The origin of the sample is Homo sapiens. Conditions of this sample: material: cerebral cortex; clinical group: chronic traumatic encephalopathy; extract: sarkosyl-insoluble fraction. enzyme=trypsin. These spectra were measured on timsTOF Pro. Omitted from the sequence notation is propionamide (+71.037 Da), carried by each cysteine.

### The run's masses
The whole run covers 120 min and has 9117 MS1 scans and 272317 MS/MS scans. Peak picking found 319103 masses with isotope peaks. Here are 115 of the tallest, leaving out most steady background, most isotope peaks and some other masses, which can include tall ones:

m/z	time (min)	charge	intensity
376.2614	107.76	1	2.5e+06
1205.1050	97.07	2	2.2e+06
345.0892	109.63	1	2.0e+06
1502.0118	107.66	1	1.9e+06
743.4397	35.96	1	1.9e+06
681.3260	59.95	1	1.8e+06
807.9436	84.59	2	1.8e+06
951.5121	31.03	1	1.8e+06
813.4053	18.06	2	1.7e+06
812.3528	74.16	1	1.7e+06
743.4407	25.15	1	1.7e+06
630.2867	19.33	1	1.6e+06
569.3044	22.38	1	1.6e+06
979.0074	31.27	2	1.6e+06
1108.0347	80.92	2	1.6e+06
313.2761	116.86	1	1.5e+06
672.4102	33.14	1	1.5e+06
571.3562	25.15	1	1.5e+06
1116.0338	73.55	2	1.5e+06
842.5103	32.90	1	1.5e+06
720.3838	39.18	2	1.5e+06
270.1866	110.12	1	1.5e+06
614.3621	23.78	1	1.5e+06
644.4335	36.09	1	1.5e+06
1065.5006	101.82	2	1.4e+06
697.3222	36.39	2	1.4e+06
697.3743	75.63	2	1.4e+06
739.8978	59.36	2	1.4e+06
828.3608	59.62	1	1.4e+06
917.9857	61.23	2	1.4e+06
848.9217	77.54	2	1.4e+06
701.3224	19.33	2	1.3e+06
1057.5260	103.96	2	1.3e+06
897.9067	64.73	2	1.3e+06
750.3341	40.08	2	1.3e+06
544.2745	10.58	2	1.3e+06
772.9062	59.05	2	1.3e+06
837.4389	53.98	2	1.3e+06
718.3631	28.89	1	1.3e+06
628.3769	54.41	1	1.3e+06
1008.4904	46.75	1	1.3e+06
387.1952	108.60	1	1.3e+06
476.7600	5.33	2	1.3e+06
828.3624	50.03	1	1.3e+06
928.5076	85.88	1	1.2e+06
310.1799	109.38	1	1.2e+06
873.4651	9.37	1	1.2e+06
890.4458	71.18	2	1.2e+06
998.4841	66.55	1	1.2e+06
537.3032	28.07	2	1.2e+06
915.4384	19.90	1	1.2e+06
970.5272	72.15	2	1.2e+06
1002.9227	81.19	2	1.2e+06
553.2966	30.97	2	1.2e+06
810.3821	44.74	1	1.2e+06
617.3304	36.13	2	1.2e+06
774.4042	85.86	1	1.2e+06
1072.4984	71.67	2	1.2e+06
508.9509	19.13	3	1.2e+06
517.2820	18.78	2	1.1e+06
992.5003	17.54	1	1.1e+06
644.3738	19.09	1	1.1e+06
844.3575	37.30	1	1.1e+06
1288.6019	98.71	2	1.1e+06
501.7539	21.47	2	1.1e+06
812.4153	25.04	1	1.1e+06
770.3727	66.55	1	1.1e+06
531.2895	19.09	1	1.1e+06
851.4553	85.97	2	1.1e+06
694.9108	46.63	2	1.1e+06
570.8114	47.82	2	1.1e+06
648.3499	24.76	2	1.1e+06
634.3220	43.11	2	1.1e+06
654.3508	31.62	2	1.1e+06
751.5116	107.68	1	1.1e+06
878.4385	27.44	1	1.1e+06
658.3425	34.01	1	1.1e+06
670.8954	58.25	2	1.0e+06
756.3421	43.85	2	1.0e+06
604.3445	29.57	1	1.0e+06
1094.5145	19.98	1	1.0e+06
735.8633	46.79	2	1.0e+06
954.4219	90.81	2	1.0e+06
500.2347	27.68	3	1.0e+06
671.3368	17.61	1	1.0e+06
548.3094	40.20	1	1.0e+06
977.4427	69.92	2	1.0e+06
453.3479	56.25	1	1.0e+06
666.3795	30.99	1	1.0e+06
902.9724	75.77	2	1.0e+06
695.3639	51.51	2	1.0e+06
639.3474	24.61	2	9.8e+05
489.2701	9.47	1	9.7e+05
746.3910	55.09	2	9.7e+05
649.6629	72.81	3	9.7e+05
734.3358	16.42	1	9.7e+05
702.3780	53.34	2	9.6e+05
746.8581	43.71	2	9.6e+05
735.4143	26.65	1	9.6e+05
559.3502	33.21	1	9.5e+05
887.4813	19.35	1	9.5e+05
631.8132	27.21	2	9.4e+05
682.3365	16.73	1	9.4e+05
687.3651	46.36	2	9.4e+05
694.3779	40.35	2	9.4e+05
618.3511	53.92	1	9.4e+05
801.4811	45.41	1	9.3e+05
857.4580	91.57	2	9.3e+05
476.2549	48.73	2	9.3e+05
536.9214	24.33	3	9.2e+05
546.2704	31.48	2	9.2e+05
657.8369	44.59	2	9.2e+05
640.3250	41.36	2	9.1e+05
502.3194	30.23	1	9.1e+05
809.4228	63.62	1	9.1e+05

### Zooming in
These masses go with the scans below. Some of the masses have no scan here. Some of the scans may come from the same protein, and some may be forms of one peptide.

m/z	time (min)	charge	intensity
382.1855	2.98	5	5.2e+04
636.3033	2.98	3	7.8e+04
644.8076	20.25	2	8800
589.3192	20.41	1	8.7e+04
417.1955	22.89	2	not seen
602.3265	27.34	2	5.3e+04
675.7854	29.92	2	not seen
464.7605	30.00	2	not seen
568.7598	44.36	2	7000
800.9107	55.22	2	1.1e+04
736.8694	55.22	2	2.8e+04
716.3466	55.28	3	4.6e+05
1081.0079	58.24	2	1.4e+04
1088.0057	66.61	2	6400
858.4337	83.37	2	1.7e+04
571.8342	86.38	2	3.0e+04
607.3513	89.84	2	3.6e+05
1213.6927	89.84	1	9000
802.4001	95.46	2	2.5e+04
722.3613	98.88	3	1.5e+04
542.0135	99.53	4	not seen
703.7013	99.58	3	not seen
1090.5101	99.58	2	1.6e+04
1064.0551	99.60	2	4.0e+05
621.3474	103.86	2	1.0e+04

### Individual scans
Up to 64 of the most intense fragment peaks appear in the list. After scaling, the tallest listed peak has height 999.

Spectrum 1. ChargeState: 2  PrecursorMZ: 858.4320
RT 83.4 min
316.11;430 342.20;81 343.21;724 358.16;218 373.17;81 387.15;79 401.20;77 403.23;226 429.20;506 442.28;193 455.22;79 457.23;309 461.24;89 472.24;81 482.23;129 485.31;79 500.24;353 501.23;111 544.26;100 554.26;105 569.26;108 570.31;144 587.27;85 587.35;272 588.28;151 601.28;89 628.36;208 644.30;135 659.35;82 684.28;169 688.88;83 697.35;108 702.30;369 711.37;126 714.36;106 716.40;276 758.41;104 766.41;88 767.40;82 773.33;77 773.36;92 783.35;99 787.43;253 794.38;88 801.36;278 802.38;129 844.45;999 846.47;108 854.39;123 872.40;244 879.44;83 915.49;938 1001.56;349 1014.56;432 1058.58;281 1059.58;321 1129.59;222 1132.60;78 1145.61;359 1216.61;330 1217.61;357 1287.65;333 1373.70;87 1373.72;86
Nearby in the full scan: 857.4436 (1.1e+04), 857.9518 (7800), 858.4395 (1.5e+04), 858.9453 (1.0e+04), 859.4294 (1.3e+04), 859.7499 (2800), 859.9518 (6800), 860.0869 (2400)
Leading candidate: ADELASDVAGAEALLDR
Estimated probability: 0.99
From: Spectrin alpha chain, non-erythrocytic 1 (SPTAN1, Q13813)
Fragment ions: 316.11 -> b3, 342.20 -> int. LLD, 373.17 -> int. ASDV, 401.20 -> a4, 403.23 -> y3, 429.20 -> b4, 472.24 -> a5, 482.23 -> b5-H2O, 500.24 -> b5, 569.26 -> b6-H2O, 587.27 -> b6, 587.35 -> y5, 684.28 -> b7-H2O, 702.30 -> b7, 716.40 -> y6, 773.36 -> a8, 783.35 -> b8-H2O, 787.43 -> y7, 801.36 -> b8, 844.45 -> y8, 854.39 -> b9-H2O, 872.40 -> b9, 915.49 -> y9, 1014.56 -> y10, 1129.59 -> y11, 1216.61 -> y12, 1217.61 -> y12 isotope, 1287.65 -> y13

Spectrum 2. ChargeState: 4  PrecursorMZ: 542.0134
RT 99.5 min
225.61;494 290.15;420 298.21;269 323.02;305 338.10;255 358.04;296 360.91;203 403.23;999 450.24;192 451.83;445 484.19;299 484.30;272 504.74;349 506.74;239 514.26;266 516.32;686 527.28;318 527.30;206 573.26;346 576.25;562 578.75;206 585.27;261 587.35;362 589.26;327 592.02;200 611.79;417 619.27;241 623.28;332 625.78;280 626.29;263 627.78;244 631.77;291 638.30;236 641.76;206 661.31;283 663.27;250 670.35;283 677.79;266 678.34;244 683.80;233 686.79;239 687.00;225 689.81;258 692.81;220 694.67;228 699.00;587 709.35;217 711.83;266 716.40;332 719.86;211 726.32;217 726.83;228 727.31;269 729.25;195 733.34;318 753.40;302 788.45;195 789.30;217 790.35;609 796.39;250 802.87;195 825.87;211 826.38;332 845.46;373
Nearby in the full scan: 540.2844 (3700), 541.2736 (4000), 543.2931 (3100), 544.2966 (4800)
Leading candidate: ALINADELASDVAGAEALLDR and a calcium ion in place of two protons (+37.947 Da), position not fixed by the fragments
Estimated probability: 0.40
Other contenders: anything else (0.60)
From: Spectrin alpha chain, non-erythrocytic 1 (SPTAN1, Q13813), if the peptide is right
Fragment ions: 290.15 -> y2, 298.21 -> b3, 403.23 -> y3, 516.32 -> y4, 587.35 -> y5, 619.27 -> y12-NH3++, 627.78 -> y12++, 709.35 -> b7-H2O, 716.40 -> y6, 719.86 -> y14++

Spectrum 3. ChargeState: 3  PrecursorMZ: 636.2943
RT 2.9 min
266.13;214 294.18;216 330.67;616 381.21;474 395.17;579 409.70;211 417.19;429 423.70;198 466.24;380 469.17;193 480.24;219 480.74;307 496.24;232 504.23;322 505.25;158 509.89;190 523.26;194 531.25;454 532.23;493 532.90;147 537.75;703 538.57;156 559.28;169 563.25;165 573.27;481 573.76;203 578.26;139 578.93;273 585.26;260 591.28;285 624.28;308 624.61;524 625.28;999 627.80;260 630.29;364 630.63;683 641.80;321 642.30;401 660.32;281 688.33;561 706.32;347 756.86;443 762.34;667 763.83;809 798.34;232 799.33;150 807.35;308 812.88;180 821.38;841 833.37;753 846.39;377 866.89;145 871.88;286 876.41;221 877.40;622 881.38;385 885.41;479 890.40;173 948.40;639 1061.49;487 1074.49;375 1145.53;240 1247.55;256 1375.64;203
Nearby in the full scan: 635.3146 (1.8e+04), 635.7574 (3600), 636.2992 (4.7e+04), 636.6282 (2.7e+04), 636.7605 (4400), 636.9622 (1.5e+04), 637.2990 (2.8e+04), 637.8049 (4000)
Leading candidate: HQEHKGEIDAHEDSFK
Estimated probability: 0.99
From: Spectrin alpha chain, non-erythrocytic 1 (SPTAN1, Q13813)
Fragment ions: 266.13 -> b2, 294.18 -> y2, 330.67 -> b5++, 381.21 -> y3, 395.17 -> b3, 417.19 -> y7++, 423.70 -> b7++, 469.17 -> int. HEDS, 480.24 -> b8++, 496.24 -> y4, 504.23 -> a4, 523.26 -> int. QEHK, 531.25 -> y9++, 532.23 -> b4, 537.75 -> b9++, 573.27 -> b10++, 624.28 -> y11++, 625.28 -> y5, 630.29 -> p-H2O+++, 630.63 -> p-NH3+++, 641.80 -> b11++, 642.30 -> b5-H2O, 660.32 -> b5, 688.33 -> y12++, 706.32 -> b12++, 756.86 -> y13++, 762.34 -> y6, 763.83 -> b13++, 798.34 -> b14-H2O++, 807.35 -> b14++, 812.88 -> y14-NH3++, 821.38 -> y14++, 833.37 -> y7, 846.39 -> b7, 871.88 -> b15-H2O++, 876.41 -> y15-H2O++, 885.41 -> y15++, 948.40 -> y8, 1061.49 -> y9, 1074.49 -> b9, 1145.53 -> b10, 1247.55 -> y11, 1375.64 -> y12

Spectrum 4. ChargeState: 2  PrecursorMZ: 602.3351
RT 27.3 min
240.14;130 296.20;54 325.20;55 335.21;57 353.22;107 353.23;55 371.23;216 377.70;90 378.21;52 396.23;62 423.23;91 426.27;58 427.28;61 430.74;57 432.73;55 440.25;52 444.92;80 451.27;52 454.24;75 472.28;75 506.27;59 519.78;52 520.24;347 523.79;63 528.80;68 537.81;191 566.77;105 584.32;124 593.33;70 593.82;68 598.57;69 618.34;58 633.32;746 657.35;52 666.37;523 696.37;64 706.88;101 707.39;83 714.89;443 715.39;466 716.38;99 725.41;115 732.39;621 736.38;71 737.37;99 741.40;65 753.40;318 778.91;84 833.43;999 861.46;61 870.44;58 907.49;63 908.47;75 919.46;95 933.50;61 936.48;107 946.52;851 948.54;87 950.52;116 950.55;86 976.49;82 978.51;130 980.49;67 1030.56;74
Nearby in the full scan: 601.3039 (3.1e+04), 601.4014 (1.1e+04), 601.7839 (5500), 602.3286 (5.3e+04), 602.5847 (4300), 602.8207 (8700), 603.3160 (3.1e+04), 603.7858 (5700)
Leading candidate: EKLTVLSEER
Estimated probability: 0.99
From: Spectrin alpha chain, non-erythrocytic 1 (SPTAN1, Q13813)
Fragment ions: 240.14 -> b2-H2O, 353.22 -> b3-H2O, 371.23 -> b3, 472.28 -> b4, 506.27 -> b9-H2O++, 520.24 -> y4, 528.80 -> y9-H2O++, 537.81 -> y9++, 593.33 -> p-H2O++, 593.82 -> p-NH3++, 633.32 -> y5, 732.39 -> y6, 833.43 -> y7, 946.52 -> y8

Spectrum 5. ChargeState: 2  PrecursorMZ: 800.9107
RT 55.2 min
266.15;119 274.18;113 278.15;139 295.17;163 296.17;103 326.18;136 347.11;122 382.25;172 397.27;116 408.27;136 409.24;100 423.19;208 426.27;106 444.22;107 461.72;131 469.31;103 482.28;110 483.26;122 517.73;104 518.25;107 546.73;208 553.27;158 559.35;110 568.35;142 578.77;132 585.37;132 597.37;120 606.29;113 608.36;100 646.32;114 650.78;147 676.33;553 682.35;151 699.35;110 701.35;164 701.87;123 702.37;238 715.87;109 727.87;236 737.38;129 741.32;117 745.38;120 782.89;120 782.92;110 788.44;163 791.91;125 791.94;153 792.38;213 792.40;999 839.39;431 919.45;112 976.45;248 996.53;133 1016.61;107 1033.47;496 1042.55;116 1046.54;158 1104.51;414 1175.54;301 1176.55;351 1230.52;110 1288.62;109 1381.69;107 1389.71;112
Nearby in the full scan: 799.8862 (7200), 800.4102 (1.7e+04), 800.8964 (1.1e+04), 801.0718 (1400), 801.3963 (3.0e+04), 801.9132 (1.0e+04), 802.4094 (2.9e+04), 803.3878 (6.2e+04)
Leading candidate: QALLAAGHYASDEVR
Estimated probability: 0.99
From: Spectrin alpha chain, non-erythrocytic 1 (SPTAN1, Q13813)
Fragment ions: 274.18 -> y2, 295.17 -> b3-H2O, 409.24 -> b4-NH3, 426.27 -> b4, 518.25 -> y4, 568.35 -> b6, 676.33 -> y6, 701.35 -> y13++, 727.87 -> y14-H2O++, 791.91 -> p-H2O++, 792.40 -> p-NH3++, 839.39 -> y7, 976.45 -> y8, 996.53 -> b10, 1033.47 -> y9, 1104.51 -> y10, 1175.54 -> y11, 1176.55 -> y11 isotope, 1288.62 -> y12

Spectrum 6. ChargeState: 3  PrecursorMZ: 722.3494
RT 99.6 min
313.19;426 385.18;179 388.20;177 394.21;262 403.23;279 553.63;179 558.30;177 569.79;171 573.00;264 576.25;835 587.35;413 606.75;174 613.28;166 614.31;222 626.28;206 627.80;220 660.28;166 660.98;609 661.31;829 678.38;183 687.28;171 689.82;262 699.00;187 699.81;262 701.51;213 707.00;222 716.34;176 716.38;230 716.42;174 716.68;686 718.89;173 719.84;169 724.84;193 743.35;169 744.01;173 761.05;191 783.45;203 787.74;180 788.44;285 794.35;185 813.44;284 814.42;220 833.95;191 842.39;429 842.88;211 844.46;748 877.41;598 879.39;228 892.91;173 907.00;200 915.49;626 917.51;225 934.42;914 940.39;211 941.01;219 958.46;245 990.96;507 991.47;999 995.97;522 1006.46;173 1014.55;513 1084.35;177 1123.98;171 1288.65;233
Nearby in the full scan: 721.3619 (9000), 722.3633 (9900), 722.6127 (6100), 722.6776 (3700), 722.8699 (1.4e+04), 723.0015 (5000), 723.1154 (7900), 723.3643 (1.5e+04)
Relative to scan 1, the neutral mass is about 449.18 Da heavier. Recurring here: that scan's y3, y5, y6, y8, y9 and y10.
Leading candidate: ALINADELASDVAGAEALLDR + a calcium ion in place of two protons (+37.947 Da) (site open)
Estimated probability: 0.90
From: Spectrin alpha chain, non-erythrocytic 1 (SPTAN1, Q13813)
Fragment ions: 394.21 -> y7++, 403.23 -> y3, 587.35 -> y5, 660.98 -> y19+++, 661.31 -> y19+++ isotope, 716.34 -> p-H2O+++, 716.38 -> y6, 716.68 -> p-NH3+++, 719.84 -> y14++, 844.46 -> y8, 877.41 -> y17++, 915.49 -> y9, 934.42 -> y18++, 990.96 -> y19++, 991.47 -> y19++ isotope, 1014.55 -> y10

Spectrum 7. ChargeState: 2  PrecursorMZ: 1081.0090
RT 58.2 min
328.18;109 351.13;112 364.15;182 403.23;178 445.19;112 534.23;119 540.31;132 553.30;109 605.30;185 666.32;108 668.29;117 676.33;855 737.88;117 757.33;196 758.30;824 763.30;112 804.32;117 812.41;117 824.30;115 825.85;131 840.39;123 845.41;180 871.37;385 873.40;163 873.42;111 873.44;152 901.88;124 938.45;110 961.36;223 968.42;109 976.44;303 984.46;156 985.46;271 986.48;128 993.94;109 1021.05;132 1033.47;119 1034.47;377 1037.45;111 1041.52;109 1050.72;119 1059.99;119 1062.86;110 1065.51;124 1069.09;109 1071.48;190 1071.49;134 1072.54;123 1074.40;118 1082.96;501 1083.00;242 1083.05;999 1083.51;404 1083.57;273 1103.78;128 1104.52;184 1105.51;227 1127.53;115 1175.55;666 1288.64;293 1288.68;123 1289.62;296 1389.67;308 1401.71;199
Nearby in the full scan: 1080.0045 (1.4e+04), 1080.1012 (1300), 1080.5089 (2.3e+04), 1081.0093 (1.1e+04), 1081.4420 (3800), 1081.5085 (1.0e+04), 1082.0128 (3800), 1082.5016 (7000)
Leading candidate: unassigned

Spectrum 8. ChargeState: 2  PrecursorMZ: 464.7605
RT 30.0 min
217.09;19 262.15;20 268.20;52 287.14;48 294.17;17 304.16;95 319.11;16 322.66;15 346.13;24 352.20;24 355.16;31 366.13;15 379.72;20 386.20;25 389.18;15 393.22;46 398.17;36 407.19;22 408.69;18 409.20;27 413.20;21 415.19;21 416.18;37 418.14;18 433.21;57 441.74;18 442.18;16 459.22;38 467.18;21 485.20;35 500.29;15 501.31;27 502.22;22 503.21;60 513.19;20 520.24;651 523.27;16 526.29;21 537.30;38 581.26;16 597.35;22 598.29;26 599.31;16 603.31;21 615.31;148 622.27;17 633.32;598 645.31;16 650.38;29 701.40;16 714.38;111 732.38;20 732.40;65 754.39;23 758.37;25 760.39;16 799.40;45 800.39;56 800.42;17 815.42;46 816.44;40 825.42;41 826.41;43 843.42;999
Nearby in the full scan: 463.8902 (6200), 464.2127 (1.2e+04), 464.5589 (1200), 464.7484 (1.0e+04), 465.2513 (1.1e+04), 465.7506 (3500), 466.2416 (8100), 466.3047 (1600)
Compared with scan 4, this peptide measures about 275.15 Da lighter. The peaks in common include scan 4's y4, y5 and y6.
Leading candidate: LT[Dehydrated]VLSEER
Estimated probability: 0.90
From: Spectrin alpha chain, non-erythrocytic 1 (SPTAN1, Q13813)
Fragment ions: 268.20 -> a3, 287.14 -> y2-NH3, 304.16 -> y2, 346.13 -> int. SEE, 415.19 -> y3-H2O, 416.18 -> y3-NH3, 433.21 -> y3, 502.22 -> y4-H2O, 503.21 -> y4-NH3, 520.24 -> y4, 615.31 -> y5-H2O, 633.32 -> y5, 714.38 -> y6-H2O, 732.40 -> y6, 754.39 -> b7, 815.42 -> y7

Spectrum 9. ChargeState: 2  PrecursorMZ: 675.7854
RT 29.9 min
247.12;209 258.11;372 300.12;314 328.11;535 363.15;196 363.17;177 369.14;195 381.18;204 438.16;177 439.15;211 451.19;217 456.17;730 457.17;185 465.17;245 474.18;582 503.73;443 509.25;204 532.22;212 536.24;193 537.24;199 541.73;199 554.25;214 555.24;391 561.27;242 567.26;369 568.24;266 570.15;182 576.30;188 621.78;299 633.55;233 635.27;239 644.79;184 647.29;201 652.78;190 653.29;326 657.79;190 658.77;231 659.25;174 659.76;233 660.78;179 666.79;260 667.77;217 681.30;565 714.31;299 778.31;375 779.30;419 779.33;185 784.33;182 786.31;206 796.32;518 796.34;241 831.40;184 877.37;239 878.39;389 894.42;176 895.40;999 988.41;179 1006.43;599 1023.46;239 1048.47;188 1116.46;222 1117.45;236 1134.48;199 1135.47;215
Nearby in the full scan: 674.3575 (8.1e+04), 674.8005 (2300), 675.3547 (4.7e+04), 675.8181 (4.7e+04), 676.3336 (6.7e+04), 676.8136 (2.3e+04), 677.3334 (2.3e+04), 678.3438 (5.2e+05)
Leading candidate: DT[Dehydrated]EQVDNWM[Oxidation]SK
Estimated probability: 0.40
Other contenders: D[Dehydrated]TEQVDNWM[Oxidation]SK (0.25); DTE[Dehydrated]QVDNWM[Oxidation]SK (0.20)
From: Spectrin alpha chain, non-erythrocytic 1 (SPTAN1, Q13813)
Fragment ions (first sequence): 300.12 -> a3, 328.11 -> b3, 363.17 -> y3-H2O, 381.18 -> y3, 438.16 -> b4-H2O, 439.15 -> b4-NH3, 456.17 -> b4, 503.73 -> y8-NH3++, 555.24 -> b5, 567.26 -> y4, 568.24 -> y9-NH3++, 666.79 -> p-H2O++, 681.30 -> y5, 778.31 -> y6-H2O, 779.30 -> y6-NH3, 796.32 -> y6, 831.40 -> y7-CH4SO, 877.37 -> y7-H2O, 895.40 -> y7, 1006.43 -> y8-NH3, 1023.46 -> y8, 1134.48 -> y9-H2O, 1135.47 -> y9-NH3

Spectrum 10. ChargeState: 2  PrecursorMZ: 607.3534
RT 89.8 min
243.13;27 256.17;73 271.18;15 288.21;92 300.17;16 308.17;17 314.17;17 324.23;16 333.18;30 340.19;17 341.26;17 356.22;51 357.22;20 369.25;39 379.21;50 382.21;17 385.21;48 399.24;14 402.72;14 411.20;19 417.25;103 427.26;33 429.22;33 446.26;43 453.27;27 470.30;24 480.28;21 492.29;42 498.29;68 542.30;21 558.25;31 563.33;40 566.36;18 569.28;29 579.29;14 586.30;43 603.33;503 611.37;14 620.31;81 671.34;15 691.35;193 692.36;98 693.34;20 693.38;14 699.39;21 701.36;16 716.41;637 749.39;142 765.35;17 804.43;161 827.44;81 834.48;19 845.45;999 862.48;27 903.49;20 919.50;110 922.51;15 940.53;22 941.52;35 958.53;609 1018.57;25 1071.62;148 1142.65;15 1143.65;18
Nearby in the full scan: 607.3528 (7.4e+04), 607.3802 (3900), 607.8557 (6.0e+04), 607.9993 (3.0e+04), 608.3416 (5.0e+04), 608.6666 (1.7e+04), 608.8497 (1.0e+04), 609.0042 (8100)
Leading candidate: AALLELWELR
Estimated probability: 0.99
From: Spectrin alpha chain, non-erythrocytic 1 (SPTAN1, Q13813)
Fragment ions: 243.13 -> int. LE, 256.17 -> b3, 271.18 -> y2-NH3, 288.21 -> y2, 300.17 -> int. LW, 341.26 -> a4, 356.22 -> int. LLE, 369.25 -> b4, 399.24 -> y3-H2O, 411.20 -> int. ELW-H2O, 417.25 -> y3, 427.26 -> int. ALLE, 429.22 -> int. ELW, 470.30 -> a5, 480.28 -> b5-H2O, 498.29 -> b5, 542.30 -> int. LELW, 558.25 -> int. ELWE, 586.30 -> y4-NH3, 603.33 -> y4, 611.37 -> b6, 699.39 -> y5-NH3, 716.41 -> y5, 827.44 -> y6-H2O, 845.45 -> y6, 940.53 -> y7-H2O, 941.52 -> y7-NH3, 958.53 -> y7, 1071.62 -> y8, 1142.65 -> y9, 1143.65 -> y9 isotope
Probable second peptide in the scan: VAHALAEGLGVIACIGEK (3+, m/z 608.00): 308.17 -> b3, 333.18 -> y3, 379.21 -> b4, 446.26 -> y4, 492.29 -> b5, 563.33 -> b6, 620.31 -> y5, 691.35 -> y6, 749.39 -> b8, 804.43 -> y7, 862.48 -> b9, 903.49 -> y8, 919.50 -> b10, 1018.57 -> b11

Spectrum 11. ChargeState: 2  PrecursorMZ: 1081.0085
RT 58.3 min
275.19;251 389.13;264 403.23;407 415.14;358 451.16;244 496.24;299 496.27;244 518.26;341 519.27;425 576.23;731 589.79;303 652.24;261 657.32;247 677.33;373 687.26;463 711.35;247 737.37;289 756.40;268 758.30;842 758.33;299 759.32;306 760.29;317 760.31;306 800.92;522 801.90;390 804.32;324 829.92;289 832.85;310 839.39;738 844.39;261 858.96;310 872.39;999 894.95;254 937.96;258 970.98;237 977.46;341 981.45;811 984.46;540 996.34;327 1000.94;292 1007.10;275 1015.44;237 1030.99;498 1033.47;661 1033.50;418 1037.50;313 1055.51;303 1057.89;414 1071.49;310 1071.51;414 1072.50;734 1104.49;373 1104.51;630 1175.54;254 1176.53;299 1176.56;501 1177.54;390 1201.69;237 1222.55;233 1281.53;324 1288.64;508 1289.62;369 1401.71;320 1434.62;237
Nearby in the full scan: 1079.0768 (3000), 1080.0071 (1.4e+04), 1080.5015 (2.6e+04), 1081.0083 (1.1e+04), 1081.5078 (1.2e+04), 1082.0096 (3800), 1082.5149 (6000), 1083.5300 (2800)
Leading candidate: no reliable match

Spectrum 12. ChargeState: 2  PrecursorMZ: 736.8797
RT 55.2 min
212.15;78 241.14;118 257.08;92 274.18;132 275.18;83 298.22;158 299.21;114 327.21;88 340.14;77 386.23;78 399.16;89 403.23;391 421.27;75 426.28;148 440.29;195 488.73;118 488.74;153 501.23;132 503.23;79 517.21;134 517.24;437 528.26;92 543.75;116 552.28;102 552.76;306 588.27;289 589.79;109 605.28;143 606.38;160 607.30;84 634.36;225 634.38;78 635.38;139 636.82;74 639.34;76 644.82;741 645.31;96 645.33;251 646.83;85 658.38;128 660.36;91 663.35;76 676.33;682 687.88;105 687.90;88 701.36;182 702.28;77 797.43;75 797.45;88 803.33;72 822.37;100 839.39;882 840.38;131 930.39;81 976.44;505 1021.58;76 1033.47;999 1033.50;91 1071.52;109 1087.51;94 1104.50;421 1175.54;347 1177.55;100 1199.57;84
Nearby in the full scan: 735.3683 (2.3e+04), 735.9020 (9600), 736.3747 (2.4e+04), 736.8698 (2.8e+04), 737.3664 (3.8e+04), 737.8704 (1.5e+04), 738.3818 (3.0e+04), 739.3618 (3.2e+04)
Relative to scan 5, the neutral mass is about 128.06 Da lighter. Shared peaks include scan 5's y2, y6, y7, y8, y9, y10, y11 and y13++. Moved by the same mass: scan 5's b6 to 440.29 (b5 here).
Leading candidate: ALLAAGHYASDEVR
Estimated probability: 0.99
From: Spectrin alpha chain, non-erythrocytic 1 (SPTAN1, Q13813)
Fragment ions: 274.18 -> y2, 403.23 -> y3, 440.29 -> b5, 488.73 -> y8++, 501.23 -> y4-NH3, 517.24 -> y9++, 543.75 -> y10-H2O++, 552.76 -> y10++, 588.27 -> y11++, 605.28 -> y5, 606.38 -> a7, 634.36 -> b7, 644.82 -> y12++, 676.33 -> y6, 701.36 -> y13++, 797.43 -> b8, 822.37 -> y7-NH3, 839.39 -> y7, 976.44 -> y8, 1033.47 -> y9, 1104.50 -> y10, 1175.54 -> y11, 1199.57 -> b12

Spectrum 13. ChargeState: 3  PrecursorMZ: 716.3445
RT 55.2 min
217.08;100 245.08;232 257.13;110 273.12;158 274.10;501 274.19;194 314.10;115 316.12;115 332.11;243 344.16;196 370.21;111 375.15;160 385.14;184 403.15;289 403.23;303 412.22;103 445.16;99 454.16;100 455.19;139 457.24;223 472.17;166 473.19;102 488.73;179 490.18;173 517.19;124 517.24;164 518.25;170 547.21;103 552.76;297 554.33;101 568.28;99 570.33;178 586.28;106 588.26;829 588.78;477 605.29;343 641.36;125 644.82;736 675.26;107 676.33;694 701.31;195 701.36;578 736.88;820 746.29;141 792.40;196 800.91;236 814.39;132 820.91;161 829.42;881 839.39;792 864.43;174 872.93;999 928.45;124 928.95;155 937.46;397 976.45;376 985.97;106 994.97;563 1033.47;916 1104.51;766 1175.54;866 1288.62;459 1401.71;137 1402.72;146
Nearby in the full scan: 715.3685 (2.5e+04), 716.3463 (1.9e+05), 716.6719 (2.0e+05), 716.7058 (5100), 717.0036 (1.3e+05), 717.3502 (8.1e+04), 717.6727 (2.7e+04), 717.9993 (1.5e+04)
Against scan 5, this peptide measures about 546.20 Da heavier. Shared peaks include that scan's y6, y7, y8, y9, y10, y11, y12 and y13++.
Leading candidate: SADESGQALLAAGHYASDEVR
Estimated probability: 0.99
From: Spectrin alpha chain, non-erythrocytic 1 (SPTAN1, Q13813)
Fragment ions: 245.08 -> int. DE, 257.13 -> int. GQA, 273.12 -> int. SGQ, 274.10 -> b3, 274.19 -> y2, 314.10 -> int. DES-H2O, 316.12 -> int. ADE, 332.11 -> int. DES, 344.16 -> int. SGQA, 370.21 -> int. GQAL, 375.15 -> a4, 385.14 -> b4-H2O, 403.15 -> b4, 403.23 -> y3, 472.17 -> b5-H2O, 488.73 -> y8++, 490.18 -> b5, 517.24 -> y9++, 518.25 -> y4, 547.21 -> b6, 552.76 -> y10++, 588.26 -> y5-NH3, 605.29 -> y5, 644.82 -> y12++, 675.26 -> b7, 676.33 -> y6, 701.36 -> y13++, 736.88 -> y14++, 746.29 -> b8, 792.40 -> y15-NH3++, 800.91 -> y15++, 820.91 -> y16-NH3++, 829.42 -> y16++, 839.39 -> y7, 864.43 -> y17-NH3++, 872.93 -> y17++, 928.45 -> y18-H2O++, 928.95 -> y18-NH3++, 937.46 -> y18++, 976.45 -> y8, 985.97 -> y19-H2O++, 994.97 -> y19++, 1033.47 -> y9, 1104.51 -> y10, 1175.54 -> y11, 1288.62 -> y12, 1401.71 -> y13, 1402.72 -> y13 isotope

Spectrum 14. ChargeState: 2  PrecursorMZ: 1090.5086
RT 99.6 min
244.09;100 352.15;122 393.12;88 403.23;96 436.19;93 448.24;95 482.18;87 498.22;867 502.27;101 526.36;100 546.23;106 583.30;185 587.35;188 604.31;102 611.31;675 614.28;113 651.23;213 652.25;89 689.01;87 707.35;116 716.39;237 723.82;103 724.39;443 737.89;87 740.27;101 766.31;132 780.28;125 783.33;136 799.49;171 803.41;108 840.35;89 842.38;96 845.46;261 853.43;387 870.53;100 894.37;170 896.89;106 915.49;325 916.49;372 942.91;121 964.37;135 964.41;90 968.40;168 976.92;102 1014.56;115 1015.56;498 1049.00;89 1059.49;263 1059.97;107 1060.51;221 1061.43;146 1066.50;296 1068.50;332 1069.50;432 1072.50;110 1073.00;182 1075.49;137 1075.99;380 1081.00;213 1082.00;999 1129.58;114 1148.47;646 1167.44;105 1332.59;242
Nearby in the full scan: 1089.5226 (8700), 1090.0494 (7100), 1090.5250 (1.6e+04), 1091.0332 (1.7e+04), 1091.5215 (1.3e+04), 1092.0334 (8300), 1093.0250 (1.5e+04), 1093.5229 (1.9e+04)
Leading candidate: ALINADELASDVAGAEALLDR with an iron(III) ion in place of three protons (+52.911 Da) (unlocalised)
Estimated probability: 0.40
Other contenders: anything else (0.60)
From: Spectrin alpha chain, non-erythrocytic 1 (SPTAN1, Q13813), if the peptide is right
Fragment ions: 403.23 -> y3, 587.35 -> y5, 651.23 -> b6, 716.39 -> y6, 780.28 -> b7, 840.35 -> y16-H2O++, 915.49 -> y9, 916.49 -> y9 isotope, 964.41 -> b9, 1014.56 -> y10, 1082.00 -> p-NH3++, 1129.58 -> y11

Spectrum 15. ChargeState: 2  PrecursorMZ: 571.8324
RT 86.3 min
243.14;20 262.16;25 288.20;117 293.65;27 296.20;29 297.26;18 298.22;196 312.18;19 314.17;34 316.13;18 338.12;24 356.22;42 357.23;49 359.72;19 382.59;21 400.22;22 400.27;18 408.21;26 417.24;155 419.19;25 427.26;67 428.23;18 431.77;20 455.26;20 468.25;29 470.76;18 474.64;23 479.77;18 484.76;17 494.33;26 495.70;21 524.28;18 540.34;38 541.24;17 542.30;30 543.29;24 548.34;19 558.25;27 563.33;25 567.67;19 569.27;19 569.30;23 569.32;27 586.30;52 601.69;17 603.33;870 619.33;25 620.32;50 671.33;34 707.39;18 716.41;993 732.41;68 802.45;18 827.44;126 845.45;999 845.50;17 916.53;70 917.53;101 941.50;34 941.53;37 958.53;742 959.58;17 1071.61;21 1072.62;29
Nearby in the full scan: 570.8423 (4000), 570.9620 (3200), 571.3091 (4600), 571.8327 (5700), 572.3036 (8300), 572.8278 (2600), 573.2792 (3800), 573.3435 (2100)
Against scan 10, this peptide measures about 71.04 Da lighter. Shared peaks include scan 10's y2, y3, y4, y5, y6, y7 and y8. Shifted by that mass: that scan's b4 to 298.22 (b3 here), b5 to 427.26 (b4 here), b6 to 540.34 (b5 here).
Leading candidate: ALLELWELR
Estimated probability: 0.99
From: Spectrin alpha chain, non-erythrocytic 1 (SPTAN1, Q13813)
Fragment ions: 288.20 -> y2, 293.65 -> y4-NH3++, 298.22 -> b3, 316.13 -> int. WE, 356.22 -> int. LLE, 400.22 -> y3-NH3, 417.24 -> y3, 427.26 -> b4, 470.76 -> y7-H2O++, 479.77 -> y7++, 540.34 -> b5, 558.25 -> int. ELWE, 586.30 -> y4-NH3, 603.33 -> y4, 716.41 -> y5, 827.44 -> y6-H2O, 845.45 -> y6, 941.50 -> y7-NH3, 958.53 -> y7, 1071.61 -> y8

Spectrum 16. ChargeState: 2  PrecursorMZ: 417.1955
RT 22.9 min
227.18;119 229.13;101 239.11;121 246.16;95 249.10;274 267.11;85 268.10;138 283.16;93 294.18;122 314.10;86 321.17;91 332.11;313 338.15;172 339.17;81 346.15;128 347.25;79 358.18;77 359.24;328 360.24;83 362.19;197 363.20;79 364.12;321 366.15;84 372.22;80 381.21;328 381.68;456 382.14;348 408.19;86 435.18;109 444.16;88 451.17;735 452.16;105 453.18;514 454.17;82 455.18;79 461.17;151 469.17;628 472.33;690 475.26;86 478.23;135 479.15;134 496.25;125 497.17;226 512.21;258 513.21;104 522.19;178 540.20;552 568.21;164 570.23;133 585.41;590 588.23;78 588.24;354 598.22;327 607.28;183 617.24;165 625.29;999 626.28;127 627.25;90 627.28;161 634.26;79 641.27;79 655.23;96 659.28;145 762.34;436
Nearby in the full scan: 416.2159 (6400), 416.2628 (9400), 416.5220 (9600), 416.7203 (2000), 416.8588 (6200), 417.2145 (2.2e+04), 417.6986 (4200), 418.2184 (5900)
Compared with scan 3, the neutral mass is about 1073.48 Da lighter. Shared peaks include scan 3's y2, y3, y5 and y6.
Leading candidate: AHEDSFK
Estimated probability: 0.95
From: Spectrin alpha chain, non-erythrocytic 1 (SPTAN1, Q13813)
Fragment ions: 294.18 -> y2, 314.10 -> int. EDS-H2O, 332.11 -> int. EDS, 338.15 -> b3, 363.20 -> y3-H2O, 364.12 -> int. HED-H2O, 381.21 -> y3, 381.68 -> y6++, 382.14 -> int. HED, 408.19 -> p-H2O++, 453.18 -> b4, 469.17 -> int. HEDS, 478.23 -> y4-H2O, 512.21 -> a5, 522.19 -> b5-H2O, 540.20 -> b5, 607.28 -> y5-H2O, 625.29 -> y5, 762.34 -> y6

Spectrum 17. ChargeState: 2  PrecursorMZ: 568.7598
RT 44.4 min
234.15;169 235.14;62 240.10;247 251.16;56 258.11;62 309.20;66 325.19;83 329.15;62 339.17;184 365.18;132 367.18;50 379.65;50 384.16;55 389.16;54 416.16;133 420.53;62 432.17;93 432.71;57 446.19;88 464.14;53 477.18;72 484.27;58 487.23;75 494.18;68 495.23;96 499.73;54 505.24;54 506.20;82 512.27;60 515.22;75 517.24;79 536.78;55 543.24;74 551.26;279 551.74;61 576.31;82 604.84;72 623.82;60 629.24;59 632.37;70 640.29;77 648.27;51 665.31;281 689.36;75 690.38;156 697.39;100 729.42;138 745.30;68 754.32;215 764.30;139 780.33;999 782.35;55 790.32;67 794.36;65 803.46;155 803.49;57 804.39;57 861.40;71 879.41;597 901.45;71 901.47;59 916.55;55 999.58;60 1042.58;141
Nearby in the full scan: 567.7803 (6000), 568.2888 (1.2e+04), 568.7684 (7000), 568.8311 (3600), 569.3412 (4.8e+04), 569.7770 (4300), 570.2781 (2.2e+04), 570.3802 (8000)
Leading candidate: EQVDNWMSK
Estimated probability: 0.99
From: Spectrin alpha chain, non-erythrocytic 1 (SPTAN1, Q13813)
Fragment ions: 234.15 -> y2, 240.10 -> b2-H2O, 258.11 -> b2, 329.15 -> int. VDN, 339.17 -> b3-H2O, 365.18 -> y3, 416.16 -> int. DNW, 432.17 -> int. NWM, 495.23 -> y8-H2O++, 515.22 -> int. VDNW, 551.26 -> y4, 648.27 -> y5-NH3, 665.31 -> y5, 754.32 -> b6-H2O, 780.33 -> y6, 861.40 -> y7-H2O, 879.41 -> y7

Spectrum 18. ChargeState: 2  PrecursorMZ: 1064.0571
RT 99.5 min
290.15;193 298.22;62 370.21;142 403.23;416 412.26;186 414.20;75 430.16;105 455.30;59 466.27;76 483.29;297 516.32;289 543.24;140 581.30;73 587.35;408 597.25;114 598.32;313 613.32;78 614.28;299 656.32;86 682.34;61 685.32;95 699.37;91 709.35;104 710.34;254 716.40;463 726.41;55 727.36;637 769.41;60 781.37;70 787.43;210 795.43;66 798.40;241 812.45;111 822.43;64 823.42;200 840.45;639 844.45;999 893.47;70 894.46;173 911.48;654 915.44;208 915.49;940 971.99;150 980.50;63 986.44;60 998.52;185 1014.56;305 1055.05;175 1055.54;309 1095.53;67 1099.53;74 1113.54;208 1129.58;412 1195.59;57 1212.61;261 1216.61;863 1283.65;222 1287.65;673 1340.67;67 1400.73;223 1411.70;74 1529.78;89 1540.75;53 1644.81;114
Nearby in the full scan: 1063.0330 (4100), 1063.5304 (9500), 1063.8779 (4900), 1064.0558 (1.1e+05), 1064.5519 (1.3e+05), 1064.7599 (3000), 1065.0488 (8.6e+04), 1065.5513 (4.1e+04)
Against scan 6, the neutral mass is about 37.93 Da lighter. Recurring here: that scan's y3, y5, y6, y8, y9 and y10. Shifted by that mass, divided by the ion's charge: scan 6's y18++ to 915.44, y19++ to 971.99.
Leading candidate: ALINADELASDVAGAEALLDR
Estimated probability: 0.99
From: Spectrin alpha chain, non-erythrocytic 1 (SPTAN1, Q13813)
Fragment ions: 290.15 -> y2, 298.22 -> b3, 403.23 -> y3, 412.26 -> b4, 414.20 -> int. INAD, 430.16 -> int. NADE, 455.30 -> a5, 466.27 -> b5-NH3, 483.29 -> b5, 516.32 -> y4, 581.30 -> b6-NH3, 587.35 -> y5, 598.32 -> b6, 699.37 -> y6-NH3, 709.35 -> b7-H2O, 710.34 -> b7-NH3, 716.40 -> y6, 727.36 -> b7, 787.43 -> y7, 812.45 -> a8, 822.43 -> b8-H2O, 823.42 -> b8-NH3, 840.45 -> b8, 844.45 -> y8, 893.47 -> b9-H2O, 894.46 -> b9-NH3, 911.48 -> b9, 915.44 -> y18++, 915.49 -> y9, 971.99 -> y19++, 980.50 -> b10-H2O, 998.52 -> b10, 1014.56 -> y10, 1055.05 -> p-H2O++, 1055.54 -> p-NH3++, 1095.53 -> b11-H2O, 1113.54 -> b11, 1129.58 -> y11, 1195.59 -> b12-NH3, 1212.61 -> b12, 1216.61 -> y12, 1283.65 -> b13, 1287.65 -> y13, 1340.67 -> b14, 1400.73 -> y14, 1411.70 -> b15, 1529.78 -> y15, 1540.75 -> b16, 1644.81 -> y16

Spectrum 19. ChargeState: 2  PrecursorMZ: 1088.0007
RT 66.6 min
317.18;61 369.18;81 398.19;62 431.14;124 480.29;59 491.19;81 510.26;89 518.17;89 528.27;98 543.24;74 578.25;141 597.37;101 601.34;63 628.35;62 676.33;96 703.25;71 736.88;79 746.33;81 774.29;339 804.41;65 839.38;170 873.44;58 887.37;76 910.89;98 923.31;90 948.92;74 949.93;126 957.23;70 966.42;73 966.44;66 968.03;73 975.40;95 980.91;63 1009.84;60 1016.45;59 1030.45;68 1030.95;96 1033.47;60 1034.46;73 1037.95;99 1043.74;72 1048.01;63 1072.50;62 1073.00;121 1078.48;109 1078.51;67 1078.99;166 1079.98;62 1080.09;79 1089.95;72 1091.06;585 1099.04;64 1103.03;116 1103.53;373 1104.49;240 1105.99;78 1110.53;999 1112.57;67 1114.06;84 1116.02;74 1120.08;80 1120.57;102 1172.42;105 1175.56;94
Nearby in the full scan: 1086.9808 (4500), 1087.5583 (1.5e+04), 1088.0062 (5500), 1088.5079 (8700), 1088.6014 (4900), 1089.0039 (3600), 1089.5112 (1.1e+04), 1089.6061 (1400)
Relative to scan 13, the neutral mass is about 27.98 Da heavier. Recurring here: that scan's y6, y7, y9, y10, y11 and y14++. Shifted by that mass: scan 13's b7 to 703.25.
Leading candidate: [Formyl]-SADESGQALLAAGHYASDEVR
Estimated probability: 0.85
Other contenders: anything else (0.15)
From: Spectrin alpha chain, non-erythrocytic 1 (SPTAN1, Q13813)
Fragment ions: 431.14 -> b4, 518.17 -> b5, 676.33 -> y6, 703.25 -> b7, 736.88 -> y14++, 774.29 -> b8, 839.38 -> y7, 887.37 -> b9, 1016.45 -> y9-NH3, 1033.47 -> y9, 1078.99 -> p-H2O++, 1104.49 -> y10, 1175.56 -> y11

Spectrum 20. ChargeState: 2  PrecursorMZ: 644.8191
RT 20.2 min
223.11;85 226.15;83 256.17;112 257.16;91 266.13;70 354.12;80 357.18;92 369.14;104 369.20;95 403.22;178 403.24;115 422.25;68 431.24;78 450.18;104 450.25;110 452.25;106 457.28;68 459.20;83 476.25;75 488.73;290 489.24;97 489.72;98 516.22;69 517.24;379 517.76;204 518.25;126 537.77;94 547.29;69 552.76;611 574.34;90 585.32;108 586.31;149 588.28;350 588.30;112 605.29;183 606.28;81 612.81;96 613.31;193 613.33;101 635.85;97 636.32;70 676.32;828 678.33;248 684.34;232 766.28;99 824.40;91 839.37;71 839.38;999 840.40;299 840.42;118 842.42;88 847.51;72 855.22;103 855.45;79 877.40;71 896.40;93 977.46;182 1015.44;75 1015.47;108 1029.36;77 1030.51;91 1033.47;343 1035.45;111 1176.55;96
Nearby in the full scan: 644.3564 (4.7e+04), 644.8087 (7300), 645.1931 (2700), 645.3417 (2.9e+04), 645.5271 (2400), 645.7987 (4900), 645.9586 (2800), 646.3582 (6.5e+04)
Relative to scan 12, the neutral mass is about 184.12 Da lighter. Shared peaks include scan 12's y5, y6, y7, y8++, y9, y9++, y10++ and y11++. Shifted by that mass: that scan's b5 to 256.17 (b3 here), b7 to 450.25 (b5 here), b8 to 613.31 (b6 here), b12 to 1015.44 (b10 here).
Leading candidate: LAAGHYASDEVR
Estimated probability: 0.99
From: Spectrin alpha chain, non-erythrocytic 1 (SPTAN1, Q13813)
Fragment ions: 256.17 -> b3, 257.16 -> y2-NH3, 403.22 -> y3, 422.25 -> a5, 450.25 -> b5, 459.20 -> int. HYAS, 488.73 -> y8++, 517.24 -> y9++, 518.25 -> y4, 552.76 -> y10++, 588.28 -> y11++, 605.29 -> y5, 613.31 -> b6, 676.32 -> y6, 684.34 -> b7, 839.38 -> y7, 1015.44 -> b10, 1015.47 -> y9-H2O, 1033.47 -> y9

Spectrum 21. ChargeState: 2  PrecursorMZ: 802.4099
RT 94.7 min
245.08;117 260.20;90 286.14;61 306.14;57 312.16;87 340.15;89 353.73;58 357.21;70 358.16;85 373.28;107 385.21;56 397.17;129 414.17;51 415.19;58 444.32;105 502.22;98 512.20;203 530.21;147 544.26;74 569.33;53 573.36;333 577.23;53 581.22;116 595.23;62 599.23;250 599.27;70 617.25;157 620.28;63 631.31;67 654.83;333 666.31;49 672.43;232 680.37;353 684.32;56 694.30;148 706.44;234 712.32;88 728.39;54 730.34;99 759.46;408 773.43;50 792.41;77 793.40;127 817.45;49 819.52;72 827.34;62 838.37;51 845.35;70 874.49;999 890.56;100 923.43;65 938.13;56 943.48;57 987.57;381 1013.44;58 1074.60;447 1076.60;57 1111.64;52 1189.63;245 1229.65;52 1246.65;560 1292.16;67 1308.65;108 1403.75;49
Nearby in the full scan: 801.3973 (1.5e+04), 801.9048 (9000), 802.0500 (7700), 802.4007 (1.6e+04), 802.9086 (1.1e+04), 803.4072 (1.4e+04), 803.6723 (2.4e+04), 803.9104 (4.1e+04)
Leading candidate: EDLGDSLDSVEALLK
Estimated probability: 0.99
From: Spectrin alpha chain, non-erythrocytic 1 (SPTAN1, Q13813)
Fragment ions: 245.08 -> b2, 260.20 -> y2, 286.14 -> int. DLG, 340.15 -> b3-H2O, 358.16 -> b3, 373.28 -> y3, 397.17 -> b4-H2O, 415.19 -> b4, 444.32 -> y4, 502.22 -> a5, 512.20 -> b5-H2O, 530.21 -> b5, 573.36 -> y5, 599.23 -> b6-H2O, 617.25 -> b6, 672.43 -> y6, 680.37 -> y13++, 712.32 -> b7-H2O, 730.34 -> b7, 759.46 -> y7, 793.40 -> p-H2O++, 827.34 -> b8-H2O, 845.35 -> b8, 874.49 -> y8, 987.57 -> y9, 1013.44 -> b10-H2O, 1074.60 -> y10, 1189.63 -> y11, 1229.65 -> y12-NH3, 1246.65 -> y12

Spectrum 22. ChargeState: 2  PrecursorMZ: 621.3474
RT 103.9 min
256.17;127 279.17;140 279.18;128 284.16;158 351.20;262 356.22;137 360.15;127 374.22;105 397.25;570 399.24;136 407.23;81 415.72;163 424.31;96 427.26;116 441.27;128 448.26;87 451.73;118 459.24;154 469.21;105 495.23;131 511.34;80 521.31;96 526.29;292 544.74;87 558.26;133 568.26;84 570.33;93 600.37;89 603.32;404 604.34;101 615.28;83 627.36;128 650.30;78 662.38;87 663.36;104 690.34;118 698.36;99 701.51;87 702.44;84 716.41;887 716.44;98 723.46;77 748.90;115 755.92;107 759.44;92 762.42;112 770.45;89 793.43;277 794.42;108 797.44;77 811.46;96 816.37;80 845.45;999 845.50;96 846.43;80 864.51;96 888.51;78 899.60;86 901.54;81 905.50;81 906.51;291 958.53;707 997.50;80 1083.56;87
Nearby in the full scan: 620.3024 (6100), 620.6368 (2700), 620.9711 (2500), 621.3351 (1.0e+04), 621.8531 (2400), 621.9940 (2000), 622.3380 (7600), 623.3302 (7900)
Leading candidate: [Formyl]-AALLELWELR
Estimated probability: 0.40
Other contenders: anything else (0.60)
From: Spectrin alpha chain, non-erythrocytic 1 (SPTAN1, Q13813), if the peptide is right
Fragment ions: 256.17 -> a3, 284.16 -> b3, 397.25 -> b4, 399.24 -> y3-H2O, 427.26 -> int. ALLE, 526.29 -> b5, 558.26 -> int. ELWE, 603.32 -> y4, 716.41 -> y5, 845.45 -> y6, 958.53 -> y7

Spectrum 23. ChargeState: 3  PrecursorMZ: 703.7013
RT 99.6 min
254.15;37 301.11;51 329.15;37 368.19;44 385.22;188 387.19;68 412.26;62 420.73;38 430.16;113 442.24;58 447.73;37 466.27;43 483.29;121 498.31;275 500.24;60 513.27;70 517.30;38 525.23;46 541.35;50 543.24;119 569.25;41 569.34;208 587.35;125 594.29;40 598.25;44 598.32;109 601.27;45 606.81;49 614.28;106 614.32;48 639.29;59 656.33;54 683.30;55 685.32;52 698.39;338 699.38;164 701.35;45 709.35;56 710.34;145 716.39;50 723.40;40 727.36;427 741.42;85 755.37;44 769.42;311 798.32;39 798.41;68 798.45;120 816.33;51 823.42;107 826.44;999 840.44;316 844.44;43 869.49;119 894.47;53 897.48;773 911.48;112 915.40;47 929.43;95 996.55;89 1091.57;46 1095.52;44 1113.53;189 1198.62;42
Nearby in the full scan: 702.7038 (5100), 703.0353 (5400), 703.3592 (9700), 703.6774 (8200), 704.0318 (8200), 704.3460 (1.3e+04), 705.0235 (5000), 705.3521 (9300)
Leading candidate: no peptide assigned

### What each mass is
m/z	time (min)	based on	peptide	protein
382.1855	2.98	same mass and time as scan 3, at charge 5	HQEHKGEIDAHEDSFK	SPTAN1
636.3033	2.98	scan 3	HQEHKGEIDAHEDSFK	SPTAN1
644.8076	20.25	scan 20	LAAGHYASDEVR	SPTAN1
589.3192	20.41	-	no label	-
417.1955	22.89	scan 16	AHEDSFK	SPTAN1
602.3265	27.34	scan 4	EKLTVLSEER	SPTAN1
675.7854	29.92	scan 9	DT[Dehydrated]EQVDNWM[Oxidation]SK (site uncertain)	SPTAN1
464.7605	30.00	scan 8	LT[Dehydrated]VLSEER	SPTAN1
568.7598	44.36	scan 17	EQVDNWMSK	SPTAN1
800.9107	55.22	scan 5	QALLAAGHYASDEVR	SPTAN1
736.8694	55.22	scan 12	ALLAAGHYASDEVR	SPTAN1
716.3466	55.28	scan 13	SADESGQALLAAGHYASDEVR	SPTAN1
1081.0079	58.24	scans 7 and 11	no label	-
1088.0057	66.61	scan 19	[Formyl]-SADESGQALLAAGHYASDEVR	SPTAN1
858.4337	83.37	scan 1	ADELASDVAGAEALLDR	SPTAN1
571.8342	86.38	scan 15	ALLELWELR	SPTAN1
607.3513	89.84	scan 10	AALLELWELR	SPTAN1
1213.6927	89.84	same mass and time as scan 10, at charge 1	AALLELWELR	SPTAN1
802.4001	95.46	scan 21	EDLGDSLDSVEALLK	SPTAN1
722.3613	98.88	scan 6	ALINADELASDVAGAEALLDR + a calcium ion in place of two protons (+37.947 Da) (site open)	SPTAN1
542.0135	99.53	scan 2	ALINADELASDVAGAEALLDR + a calcium ion in place of two protons (+37.947 Da) (site open) (only a guess)	SPTAN1, if the peptide is right
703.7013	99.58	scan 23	no label	-
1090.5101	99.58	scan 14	ALINADELASDVAGAEALLDR and an iron(III) ion in place of three protons (+52.911 Da), position not fixed by the fragments (only a guess)	SPTAN1, if the peptide is right
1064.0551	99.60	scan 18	ALINADELASDVAGAEALLDR	SPTAN1
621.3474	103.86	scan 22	[Formyl]-AALLELWELR (only a guess)	SPTAN1, if the peptide is right

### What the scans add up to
- Scans 1, 3, 4, 5, 6, 8, 9, 10, 12, 13, 15, 16, 17, 18, 19, 20 and 21: 15 peptides of Spectrin alpha chain, non-erythrocytic 1 (SPTAN1, Q13813). These scans cover residues 382-459, 475-485 and 493-507 of its 2472 residues. Scans 2, 14 and 22 may belong here too.